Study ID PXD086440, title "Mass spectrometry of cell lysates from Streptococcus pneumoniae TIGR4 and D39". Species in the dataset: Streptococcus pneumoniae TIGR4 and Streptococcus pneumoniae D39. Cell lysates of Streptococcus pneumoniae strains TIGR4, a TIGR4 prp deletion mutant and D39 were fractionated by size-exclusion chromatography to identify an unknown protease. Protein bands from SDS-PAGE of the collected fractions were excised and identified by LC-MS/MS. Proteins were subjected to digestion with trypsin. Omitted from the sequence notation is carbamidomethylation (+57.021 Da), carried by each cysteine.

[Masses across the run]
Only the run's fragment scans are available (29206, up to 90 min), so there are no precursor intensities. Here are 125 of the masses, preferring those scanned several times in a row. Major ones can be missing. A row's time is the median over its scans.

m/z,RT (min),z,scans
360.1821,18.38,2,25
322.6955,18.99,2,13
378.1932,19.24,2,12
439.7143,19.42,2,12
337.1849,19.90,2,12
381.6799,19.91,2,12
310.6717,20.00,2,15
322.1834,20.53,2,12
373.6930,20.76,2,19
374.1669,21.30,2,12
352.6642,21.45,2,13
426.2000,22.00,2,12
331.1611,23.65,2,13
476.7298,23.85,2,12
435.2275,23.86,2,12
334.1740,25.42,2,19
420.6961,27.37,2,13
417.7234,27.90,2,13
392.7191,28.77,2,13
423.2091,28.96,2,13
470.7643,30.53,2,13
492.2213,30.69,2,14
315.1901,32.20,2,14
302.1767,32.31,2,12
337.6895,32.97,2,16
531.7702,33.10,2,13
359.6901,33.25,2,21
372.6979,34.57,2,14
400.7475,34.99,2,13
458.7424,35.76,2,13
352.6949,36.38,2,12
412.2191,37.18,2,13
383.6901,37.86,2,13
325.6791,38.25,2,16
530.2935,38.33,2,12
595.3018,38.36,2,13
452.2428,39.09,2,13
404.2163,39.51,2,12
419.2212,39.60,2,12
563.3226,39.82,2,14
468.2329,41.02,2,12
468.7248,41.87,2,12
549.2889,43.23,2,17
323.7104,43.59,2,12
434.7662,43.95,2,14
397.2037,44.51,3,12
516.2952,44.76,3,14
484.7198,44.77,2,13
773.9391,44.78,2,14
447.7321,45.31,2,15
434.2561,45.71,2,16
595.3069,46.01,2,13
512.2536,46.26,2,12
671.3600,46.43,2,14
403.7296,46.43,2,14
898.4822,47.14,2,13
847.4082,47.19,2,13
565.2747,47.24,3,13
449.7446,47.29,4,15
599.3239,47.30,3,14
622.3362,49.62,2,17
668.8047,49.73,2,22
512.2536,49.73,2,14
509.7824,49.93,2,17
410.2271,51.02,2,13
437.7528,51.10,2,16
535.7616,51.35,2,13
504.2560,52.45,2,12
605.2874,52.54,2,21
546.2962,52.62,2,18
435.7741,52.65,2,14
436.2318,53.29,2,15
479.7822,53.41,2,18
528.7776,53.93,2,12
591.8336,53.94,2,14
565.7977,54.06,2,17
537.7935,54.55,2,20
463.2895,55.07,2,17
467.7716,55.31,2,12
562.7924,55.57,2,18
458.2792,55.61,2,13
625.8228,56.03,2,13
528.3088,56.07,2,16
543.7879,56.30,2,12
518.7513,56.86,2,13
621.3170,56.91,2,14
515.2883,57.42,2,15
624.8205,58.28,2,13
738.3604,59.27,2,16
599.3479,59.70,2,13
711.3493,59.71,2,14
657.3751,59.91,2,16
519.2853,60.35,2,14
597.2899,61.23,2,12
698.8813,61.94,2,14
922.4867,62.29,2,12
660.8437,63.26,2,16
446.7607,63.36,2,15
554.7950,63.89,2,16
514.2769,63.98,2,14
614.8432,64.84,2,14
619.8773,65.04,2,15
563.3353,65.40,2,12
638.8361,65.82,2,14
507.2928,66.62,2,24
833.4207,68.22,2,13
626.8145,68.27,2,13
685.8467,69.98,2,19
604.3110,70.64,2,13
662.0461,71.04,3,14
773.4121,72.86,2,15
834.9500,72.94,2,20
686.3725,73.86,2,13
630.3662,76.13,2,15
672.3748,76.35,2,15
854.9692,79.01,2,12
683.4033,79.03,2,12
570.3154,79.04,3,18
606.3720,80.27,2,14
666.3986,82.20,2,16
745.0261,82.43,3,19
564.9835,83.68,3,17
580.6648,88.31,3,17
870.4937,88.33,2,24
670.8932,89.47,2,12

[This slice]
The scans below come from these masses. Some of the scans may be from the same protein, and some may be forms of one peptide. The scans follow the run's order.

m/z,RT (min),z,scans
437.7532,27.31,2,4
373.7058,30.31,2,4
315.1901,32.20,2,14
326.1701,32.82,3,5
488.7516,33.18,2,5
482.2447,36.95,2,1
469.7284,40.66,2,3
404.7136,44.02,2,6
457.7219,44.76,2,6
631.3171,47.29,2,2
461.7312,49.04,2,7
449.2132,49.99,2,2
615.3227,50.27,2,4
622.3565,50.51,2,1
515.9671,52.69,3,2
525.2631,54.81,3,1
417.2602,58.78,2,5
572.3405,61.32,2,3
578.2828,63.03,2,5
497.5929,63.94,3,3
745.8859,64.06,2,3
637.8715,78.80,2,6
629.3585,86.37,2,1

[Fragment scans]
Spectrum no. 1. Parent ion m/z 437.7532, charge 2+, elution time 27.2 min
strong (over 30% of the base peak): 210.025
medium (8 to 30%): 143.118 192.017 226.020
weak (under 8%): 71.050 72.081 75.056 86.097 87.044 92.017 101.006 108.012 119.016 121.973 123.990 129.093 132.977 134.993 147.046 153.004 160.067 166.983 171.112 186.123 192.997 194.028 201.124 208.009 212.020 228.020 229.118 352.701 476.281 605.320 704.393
Top hit: GIVEGSGKK
Posterior probability: 90%
Source protein: Capsular polysaccharide biosynthesis protein Cps4E (cps4E, A0A0H2UNI5)
Peak identities: 476.281 -> y5, 605.320 -> y6, 704.393 -> y7, 352.701 -> y7++, 171.112 -> b2, 143.118 -> a2, 72.081 -> imm. V, 86.097 -> imm. L/I

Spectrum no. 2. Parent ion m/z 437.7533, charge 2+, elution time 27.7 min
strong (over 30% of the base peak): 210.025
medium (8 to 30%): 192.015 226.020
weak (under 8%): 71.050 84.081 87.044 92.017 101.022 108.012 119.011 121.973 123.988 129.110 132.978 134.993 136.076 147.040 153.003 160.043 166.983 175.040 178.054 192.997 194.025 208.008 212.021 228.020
Top hit: KGIVEGSGK
Posterior probability: 60%
Could also be: something else - 40%
Source protein: Capsular polysaccharide biosynthesis protein Cps4E (cps4E, A0A0H2UNI5), if the peptide is right
Peak identities: 84.081 -> imm. K-NH3

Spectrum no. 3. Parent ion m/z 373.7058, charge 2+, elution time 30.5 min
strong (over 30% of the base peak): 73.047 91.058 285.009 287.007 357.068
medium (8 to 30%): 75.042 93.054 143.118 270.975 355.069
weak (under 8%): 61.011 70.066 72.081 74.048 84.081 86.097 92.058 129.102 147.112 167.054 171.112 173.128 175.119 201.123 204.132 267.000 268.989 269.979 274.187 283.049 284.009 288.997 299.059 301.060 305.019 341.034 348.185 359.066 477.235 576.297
Against scan 1, the neutral mass is about 128.09 Da lighter. The peaks in common include that scan's b2. Shifted by that mass: scan 1's y5 to 348.185 (y4 here), y6 to 477.235 (y5 here), y7 to 576.297 (y6 here).
Top hit: GIVEGSGK
Posterior probability: 90%
Source protein: Capsular polysaccharide biosynthesis protein Cps4E (cps4E, A0A0H2UNI5)
Peak identities: 147.112 -> y1, 204.132 -> y2, 348.185 -> y4, 477.235 -> y5, 576.297 -> y6, 171.112 -> b2, 129.102 -> y1-H2O, 143.118 -> a2, 72.081 -> imm. V, 84.081 -> imm. K-NH3, 86.097 -> imm. L/I

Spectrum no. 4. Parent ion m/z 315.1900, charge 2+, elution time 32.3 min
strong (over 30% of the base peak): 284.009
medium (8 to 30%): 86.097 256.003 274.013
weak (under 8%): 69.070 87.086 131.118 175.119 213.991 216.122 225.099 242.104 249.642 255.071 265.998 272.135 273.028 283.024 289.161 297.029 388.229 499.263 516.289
Top hit: no reliable match

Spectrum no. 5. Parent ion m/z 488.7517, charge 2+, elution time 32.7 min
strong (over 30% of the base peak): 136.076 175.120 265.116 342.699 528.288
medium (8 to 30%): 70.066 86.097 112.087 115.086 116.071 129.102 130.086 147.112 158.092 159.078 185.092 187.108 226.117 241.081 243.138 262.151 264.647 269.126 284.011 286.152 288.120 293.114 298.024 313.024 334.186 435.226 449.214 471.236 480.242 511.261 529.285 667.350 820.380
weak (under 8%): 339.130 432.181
Top hit: YERPQAGR
Posterior probability: 85%
Could also be: something else - 15%
Source protein: Histidine--tRNA ligase (hisS, Q04I50)
Peak identities: 175.120 -> y1, 528.288 -> y5, 264.647 -> y5++, 342.699 -> y6++, 293.114 -> b2, 449.214 -> b3, 158.092 -> y1-NH3, 286.152 -> y3-NH3, 511.261 -> y5-NH3, 334.186 -> y6-NH3++, 432.181 -> b3-NH3, 265.116 -> a2, 480.242 -> parent-NH3++, 226.117 -> int(PQ), 70.066 -> imm. P, 112.087 -> imm. R-NH3, 136.076 -> imm. Y

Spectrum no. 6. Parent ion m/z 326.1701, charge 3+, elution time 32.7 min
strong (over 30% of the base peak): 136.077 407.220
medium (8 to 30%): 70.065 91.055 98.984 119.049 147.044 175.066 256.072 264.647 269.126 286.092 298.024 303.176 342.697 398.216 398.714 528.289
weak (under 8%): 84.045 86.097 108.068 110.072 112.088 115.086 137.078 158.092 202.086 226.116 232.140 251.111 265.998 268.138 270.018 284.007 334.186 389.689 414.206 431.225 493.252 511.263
The same neutral mass as scan 5, in a different charge state and at about the same time. The peaks in common include that scan's y5, y5++ and y6++.
Top hit: YERPQAGR
Posterior probability: 99%
Source protein: Histidine--tRNA ligase (hisS, Q04I50)
Peak identities: 232.140 -> y2, 303.176 -> y3, 528.289 -> y5, 264.647 -> y5++, 342.697 -> y6++, 407.220 -> y7++, 158.092 -> y1-NH3, 414.206 -> y4-NH3, 511.263 -> y5-NH3, 334.186 -> y6-NH3++, 398.216 -> y7-H2O++, 226.116 -> int(PQ), 70.065 -> imm. P, 84.045 -> imm. E-H2O, 112.088 -> imm. R-NH3, 136.077 -> imm. Y, 137.078 -> imm. Y isotope

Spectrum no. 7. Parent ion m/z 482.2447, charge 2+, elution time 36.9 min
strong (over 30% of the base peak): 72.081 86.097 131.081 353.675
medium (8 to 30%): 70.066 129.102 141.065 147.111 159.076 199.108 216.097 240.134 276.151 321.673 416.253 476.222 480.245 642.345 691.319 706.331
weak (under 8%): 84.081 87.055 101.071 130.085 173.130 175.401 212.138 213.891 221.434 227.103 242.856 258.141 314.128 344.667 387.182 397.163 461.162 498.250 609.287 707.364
Top hit: GTVPESM[+15.9949]VK
Posterior probability: 99%
Source protein: Amino acid ABC transporter, amino acid-binding protein (SP_1394, A0A0H2UQR1)
Peak identities: 147.111 -> y1, 480.245 -> y4, 609.287 -> y5, 706.331 -> y6, 353.675 -> y6++, 159.076 -> b2, 258.141 -> b3, 129.102 -> y1-H2O, 130.085 -> y1-NH3, 642.345 -> y6-CH4SO, 321.673 -> y6-CH4SO++, 344.667 -> y6-H2O++, 141.065 -> b2-H2O, 240.134 -> b3-H2O, 131.081 -> a2, 199.108 -> int(PE-CO), 227.103 -> int(PE), 70.066 -> imm. P, 72.081 -> imm. V, 84.081 -> imm. K-NH3

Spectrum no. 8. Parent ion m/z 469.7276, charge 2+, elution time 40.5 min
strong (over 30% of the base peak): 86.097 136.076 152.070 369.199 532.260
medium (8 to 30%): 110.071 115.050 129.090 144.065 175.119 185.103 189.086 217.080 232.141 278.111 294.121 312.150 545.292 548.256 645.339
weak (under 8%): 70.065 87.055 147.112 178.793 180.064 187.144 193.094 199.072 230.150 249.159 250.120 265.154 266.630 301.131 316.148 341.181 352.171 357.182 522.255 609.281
Top hit: DTLSVEM[+15.9949]K
Posterior probability: 95%
Source protein: Capsular polysaccharide biosynthesis protein Cps4E (cps4E, A0A0H2UNI5)
Peak identities: 147.112 -> y1, 522.255 -> y4, 609.281 -> y5, 217.080 -> b2, 230.150 -> y2-CH4SO, 545.292 -> y5-CH4SO, 199.072 -> b2-H2O, 312.150 -> b3-H2O, 189.086 -> a2, 316.148 -> int(SVE), 86.097 -> imm. L/I

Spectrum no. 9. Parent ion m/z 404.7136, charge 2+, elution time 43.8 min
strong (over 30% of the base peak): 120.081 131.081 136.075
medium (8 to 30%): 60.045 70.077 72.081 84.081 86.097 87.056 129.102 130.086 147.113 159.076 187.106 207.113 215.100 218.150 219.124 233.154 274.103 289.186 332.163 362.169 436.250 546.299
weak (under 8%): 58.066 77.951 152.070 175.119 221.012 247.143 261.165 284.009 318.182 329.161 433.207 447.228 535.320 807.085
Top hit: SADVFAAK
Posterior probability: 99%
Source protein: Histidine--tRNA ligase (hisS, Q04I50)
Peak identities: 147.113 -> y1, 218.150 -> y2, 289.186 -> y3, 436.250 -> y4, 535.320 -> y5, 159.076 -> b2, 274.103 -> b3, 129.102 -> y1-H2O, 130.086 -> y1-NH3, 60.045 -> a1, 131.081 -> a2, 187.106 -> int(DV-CO), 215.100 -> int(DV), 247.143 -> int(VF), 318.182 -> int(VFA), 362.169 -> int(DVF), 433.207 -> int(ADVF), 72.081 -> imm. V, 84.081 -> imm. K-NH3, 120.081 -> imm. F

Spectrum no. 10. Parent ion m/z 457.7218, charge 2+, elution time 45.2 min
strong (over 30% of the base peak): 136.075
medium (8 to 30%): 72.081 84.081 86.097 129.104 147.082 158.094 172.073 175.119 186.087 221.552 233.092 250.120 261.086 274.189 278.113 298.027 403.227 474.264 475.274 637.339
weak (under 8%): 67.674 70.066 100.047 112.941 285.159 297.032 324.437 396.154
Top hit: YNYAEVR
Posterior probability: 99%
Source protein: Histidine--tRNA ligase (hisS, Q04I50)
Peak identities: 175.119 -> y1, 274.189 -> y2, 403.227 -> y3, 474.264 -> y4, 637.339 -> y5, 278.113 -> b2, 158.094 -> y1-NH3, 261.086 -> b2-NH3, 250.120 -> a2, 72.081 -> imm. V, 136.075 -> imm. Y

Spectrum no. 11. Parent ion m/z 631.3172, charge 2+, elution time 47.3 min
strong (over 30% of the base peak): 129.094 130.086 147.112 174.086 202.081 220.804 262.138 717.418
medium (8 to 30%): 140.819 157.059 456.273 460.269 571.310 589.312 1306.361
Top hit: NSDDLKEVVDK
Posterior probability: 99%
Source protein: Amino acid ABC transporter, amino acid-binding protein (SP_1394, A0A0H2UQR1)
Peak identities: 147.112 -> y1, 262.138 -> y2, 460.269 -> y4, 589.312 -> y5, 717.418 -> y6, 202.081 -> b2, 130.086 -> y1-NH3, 571.310 -> y5-H2O, 174.086 -> a2

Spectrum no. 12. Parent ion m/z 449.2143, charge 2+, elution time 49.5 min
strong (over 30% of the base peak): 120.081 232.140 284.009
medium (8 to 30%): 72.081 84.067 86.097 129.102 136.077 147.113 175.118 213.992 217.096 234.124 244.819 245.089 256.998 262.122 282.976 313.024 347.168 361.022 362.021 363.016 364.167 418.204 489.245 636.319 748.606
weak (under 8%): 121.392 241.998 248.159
Top hit: no confident match

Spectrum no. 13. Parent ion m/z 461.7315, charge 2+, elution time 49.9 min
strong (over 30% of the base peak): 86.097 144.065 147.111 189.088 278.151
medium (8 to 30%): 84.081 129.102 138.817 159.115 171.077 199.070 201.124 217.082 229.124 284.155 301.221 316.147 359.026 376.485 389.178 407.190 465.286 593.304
Top hit: DTLSVEMK
Posterior probability: 99%
Source protein: Capsular polysaccharide biosynthesis protein Cps4E (cps4E, A0A0H2UNI5)
Peak identities: 147.111 -> y1, 278.151 -> y2, 407.190 -> y3, 593.304 -> y5, 217.082 -> b2, 129.102 -> y1-H2O, 389.178 -> y3-H2O, 199.070 -> b2-H2O, 189.088 -> a2, 201.124 -> int(LS), 316.147 -> int(SVE), 84.081 -> imm. K-NH3, 86.097 -> imm. L/I

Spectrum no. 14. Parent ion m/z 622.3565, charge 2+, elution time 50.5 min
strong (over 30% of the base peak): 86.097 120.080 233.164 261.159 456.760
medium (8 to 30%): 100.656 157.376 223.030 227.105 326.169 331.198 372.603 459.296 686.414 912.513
Top hit: LFAPEVQKPSK
Posterior probability: 99%
Source protein: Histidine--tRNA ligase (hisS, Q04I50)
Peak identities: 331.198 -> y3, 459.296 -> y4, 686.414 -> y6, 912.513 -> y8, 456.760 -> y8++, 261.159 -> b2, 233.164 -> a2, 326.169 -> int(PEV), 86.097 -> imm. L/I, 120.080 -> imm. F

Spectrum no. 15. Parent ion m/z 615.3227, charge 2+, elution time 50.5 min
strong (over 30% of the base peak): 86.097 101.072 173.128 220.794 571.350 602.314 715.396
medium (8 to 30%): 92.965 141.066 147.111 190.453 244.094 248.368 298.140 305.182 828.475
Top hit: GTQDILPAESAK
Posterior probability: 90%
Source protein: Histidine--tRNA ligase (hisS, Q04I50)
Peak identities: 147.111 -> y1, 305.182 -> y3, 602.314 -> y6, 715.396 -> y7, 828.475 -> y8, 141.066 -> b2-H2O, 244.094 -> int(QD), 298.140 -> int(PAE), 86.097 -> imm. L/I, 101.072 -> imm. Q

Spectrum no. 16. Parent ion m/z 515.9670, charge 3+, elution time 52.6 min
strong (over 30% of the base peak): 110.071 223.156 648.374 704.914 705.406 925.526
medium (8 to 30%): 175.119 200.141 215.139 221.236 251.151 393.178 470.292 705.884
Top hit: HITLRPEGTAPVVR
Posterior probability: 90%
Source protein: Histidine--tRNA ligase (hisS, Q04I50)
Peak identities: 175.119 -> y1, 648.374 -> y12++, 704.914 -> y13++, 251.151 -> b2, 223.156 -> a2, 215.139 -> int(IT), 110.071 -> imm. H

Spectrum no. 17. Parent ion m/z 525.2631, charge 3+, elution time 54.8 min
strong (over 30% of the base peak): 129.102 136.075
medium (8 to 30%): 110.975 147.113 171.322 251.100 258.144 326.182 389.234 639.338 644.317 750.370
Top hit: LKDEGTYQSYLEK
Posterior probability: 90%
Source protein: Amino acid ABC transporter, amino acid-binding protein (SP_1394, A0A0H2UQR1)
Peak identities: 147.113 -> y1, 389.234 -> y3, 639.338 -> y5, 644.317 -> b6, 129.102 -> y1-H2O, 258.144 -> y2-H2O, 750.370 -> y6-NH3, 136.075 -> imm. Y

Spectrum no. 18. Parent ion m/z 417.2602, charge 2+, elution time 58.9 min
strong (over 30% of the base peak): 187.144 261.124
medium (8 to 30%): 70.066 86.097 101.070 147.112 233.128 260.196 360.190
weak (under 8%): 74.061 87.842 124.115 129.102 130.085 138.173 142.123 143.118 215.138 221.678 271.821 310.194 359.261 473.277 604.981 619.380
Top hit: TIPYVLK
Posterior probability: 90%
Source protein: Capsular polysaccharide biosynthesis protein Cps4E (cps4E, A0A0H2UNI5)
Peak identities: 147.112 -> y1, 260.196 -> y2, 359.261 -> y3, 619.380 -> y5, 310.194 -> y5++, 215.138 -> b2, 129.102 -> y1-H2O, 130.085 -> y1-NH3, 74.061 -> a1, 187.144 -> a2, 233.128 -> int(PY-CO), 261.124 -> int(PY), 360.190 -> int(PYV), 473.277 -> int(IPYV), 70.066 -> imm. P, 86.097 -> imm. L/I

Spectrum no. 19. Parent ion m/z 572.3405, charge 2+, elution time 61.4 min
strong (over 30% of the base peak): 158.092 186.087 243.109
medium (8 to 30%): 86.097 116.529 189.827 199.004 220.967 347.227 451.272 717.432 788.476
Top hit: NAGLAVATVSLK
Posterior probability: 90%
Source protein: Amino acid ABC transporter, amino acid-binding protein (SP_1394, A0A0H2UQR1)
Peak identities: 347.227 -> y3, 788.476 -> y8, 186.087 -> b2, 243.109 -> b3, 158.092 -> a2, 86.097 -> imm. L/I

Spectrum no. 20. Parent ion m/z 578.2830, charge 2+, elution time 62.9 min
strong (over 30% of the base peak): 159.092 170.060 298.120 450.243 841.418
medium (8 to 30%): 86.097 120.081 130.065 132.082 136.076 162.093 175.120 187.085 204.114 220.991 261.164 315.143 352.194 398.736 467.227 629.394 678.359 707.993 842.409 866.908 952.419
Top hit: WQYVEGFAR
Posterior probability: 99%
Source protein: Histidine--tRNA ligase (hisS, Q04I50)
Peak identities: 175.120 -> y1, 450.243 -> y4, 678.359 -> y6, 841.418 -> y7, 315.143 -> b2, 298.120 -> b2-NH3, 120.081 -> imm. F, 136.076 -> imm. Y, 159.092 -> imm. W

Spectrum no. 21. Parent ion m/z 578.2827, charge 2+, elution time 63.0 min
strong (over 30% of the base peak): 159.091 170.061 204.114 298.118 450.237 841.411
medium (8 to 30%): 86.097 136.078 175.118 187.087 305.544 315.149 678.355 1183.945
Same precursor as scan 20 and at about the same time. The peaks in common include that scan's b2, y1, y4, y6 and y7.
Top hit: WQYVEGFAR
Posterior probability: 99%
Source protein: Histidine--tRNA ligase (hisS, Q04I50)
Peak identities: 175.118 -> y1, 450.237 -> y4, 678.355 -> y6, 841.411 -> y7, 315.149 -> b2, 298.118 -> b2-NH3, 136.078 -> imm. Y, 159.091 -> imm. W

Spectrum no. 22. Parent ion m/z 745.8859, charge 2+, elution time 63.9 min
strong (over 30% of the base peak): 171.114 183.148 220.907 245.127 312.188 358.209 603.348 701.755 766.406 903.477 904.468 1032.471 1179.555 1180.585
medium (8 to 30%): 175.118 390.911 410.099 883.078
Top hit: TPIFEHYEVISR
Posterior probability: 90%
Source protein: Histidine--tRNA ligase (hisS, Q04I50)
Peak identities: 175.118 -> y1, 603.348 -> y5, 766.406 -> y6, 903.477 -> y7, 312.188 -> b3, 245.127 -> y2-NH3, 358.209 -> y3-NH3, 171.114 -> a2

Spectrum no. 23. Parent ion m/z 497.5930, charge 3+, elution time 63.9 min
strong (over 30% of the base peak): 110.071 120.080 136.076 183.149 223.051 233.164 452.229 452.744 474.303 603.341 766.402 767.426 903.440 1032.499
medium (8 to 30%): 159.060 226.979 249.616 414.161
Top hit: TPIFEHYEVISR
Posterior probability: 90%
Source protein: Histidine--tRNA ligase (hisS, Q04I50)
Peak identities: 474.303 -> y4, 603.341 -> y5, 766.402 -> y6, 452.229 -> y7++, 1032.499 -> y8, 110.071 -> imm. H, 120.080 -> imm. F, 136.076 -> imm. Y

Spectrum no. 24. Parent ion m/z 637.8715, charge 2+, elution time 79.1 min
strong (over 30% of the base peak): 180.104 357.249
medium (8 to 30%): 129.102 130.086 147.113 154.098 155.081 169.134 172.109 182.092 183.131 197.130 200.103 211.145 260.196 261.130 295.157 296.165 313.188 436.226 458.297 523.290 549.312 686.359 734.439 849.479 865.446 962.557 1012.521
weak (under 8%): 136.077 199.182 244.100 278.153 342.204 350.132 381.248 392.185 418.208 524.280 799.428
Top hit: QALIDYLTPLK
Posterior probability: 99%
Source protein: Histidine--tRNA ligase (hisS, Q04I50)
Peak identities: 147.113 -> y1, 260.196 -> y2, 357.249 -> y3, 458.297 -> y4, 734.439 -> y6, 849.479 -> y7, 962.557 -> y8, 200.103 -> b2, 313.188 -> b3, 129.102 -> y1-H2O, 130.086 -> y1-NH3, 182.092 -> b2-H2O, 523.290 -> b5-H2O, 799.428 -> b7-H2O, 172.109 -> a2, 211.145 -> int(PL), 342.204 -> int(LID), 136.077 -> imm. Y

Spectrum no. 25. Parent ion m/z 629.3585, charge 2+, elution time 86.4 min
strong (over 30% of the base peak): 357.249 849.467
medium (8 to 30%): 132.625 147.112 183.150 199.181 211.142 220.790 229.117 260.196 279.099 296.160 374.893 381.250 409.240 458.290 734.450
Against scan 24, the neutral mass is about 17.03 Da lighter. Shared peaks include scan 24's y1, y2, y3, y4, y6 and y7. Shifted by that mass: scan 24's b3 to 296.160.
Top hit: [-17.0265]-QALIDYLTPLK
Posterior probability: 99%
Source protein: Histidine--tRNA ligase (hisS, Q04I50)
Peak identities: 147.112 -> y1, 260.196 -> y2, 357.249 -> y3, 458.290 -> y4, 734.450 -> y6, 849.467 -> y7, 296.160 -> b3, 409.240 -> b4, 381.250 -> a4, 183.150 -> int(PL-CO), 211.142 -> int(PL), 229.117 -> int(ID)

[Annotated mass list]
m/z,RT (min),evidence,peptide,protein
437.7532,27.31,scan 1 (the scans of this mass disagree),GIVEGSGKK,cps4E
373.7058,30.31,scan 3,GIVEGSGK,cps4E
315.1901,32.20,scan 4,unknown,-
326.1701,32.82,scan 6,YERPQAGR,hisS
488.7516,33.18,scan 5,YERPQAGR,hisS
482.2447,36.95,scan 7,GTVPESM[+15.9949]VK,"Amino acid ABC transporter, amino acid-binding protein (A0A0H2UQR1)"
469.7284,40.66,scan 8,DTLSVEM[+15.9949]K,cps4E
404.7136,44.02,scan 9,SADVFAAK,hisS
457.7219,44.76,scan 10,YNYAEVR,hisS
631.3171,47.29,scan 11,NSDDLKEVVDK,"Amino acid ABC transporter, amino acid-binding protein (A0A0H2UQR1)"
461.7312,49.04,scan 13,DTLSVEMK,cps4E
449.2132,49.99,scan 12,unknown,-
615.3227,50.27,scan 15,GTQDILPAESAK,hisS
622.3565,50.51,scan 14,LFAPEVQKPSK,hisS
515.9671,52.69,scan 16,HITLRPEGTAPVVR,hisS
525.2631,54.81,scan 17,LKDEGTYQSYLEK,"Amino acid ABC transporter, amino acid-binding protein (A0A0H2UQR1)"
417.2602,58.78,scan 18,TIPYVLK,cps4E
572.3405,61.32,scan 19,NAGLAVATVSLK,"Amino acid ABC transporter, amino acid-binding protein (A0A0H2UQR1)"
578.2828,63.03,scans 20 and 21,WQYVEGFAR,hisS
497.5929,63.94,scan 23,TPIFEHYEVISR,hisS
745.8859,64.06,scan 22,TPIFEHYEVISR,hisS
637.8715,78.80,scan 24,QALIDYLTPLK,hisS
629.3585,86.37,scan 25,[-17.0265]-QALIDYLTPLK,hisS

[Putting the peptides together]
- Scans 1, 3, 8, 13 and 18: 4 peptides of Capsular polysaccharide biosynthesis protein Cps4E (cps4E, A0A0H2UNI5). These scans cover residues 162-169, 192-198 and 201-209 of its 211 residues. Scan 2 may belong here too.
- Scans 5, 6, 9, 10, 14, 15, 16, 20, 21, 22, 23, 24 and 25: 9 peptides of Histidine--tRNA ligase (hisS, Q04I50). These scans cover residues 8-28, 34-52, 75-88, 95-105, 115-122, 179-189 and 373-380 of its 429 residues.
- Scans 7, 11, 17 and 19: 4 peptides of Amino acid ABC transporter, amino acid-binding protein (SP_1394, A0A0H2UQR1). These scans cover residues 159-167, 210-221, 235-245 and 250-262 of its 271 residues.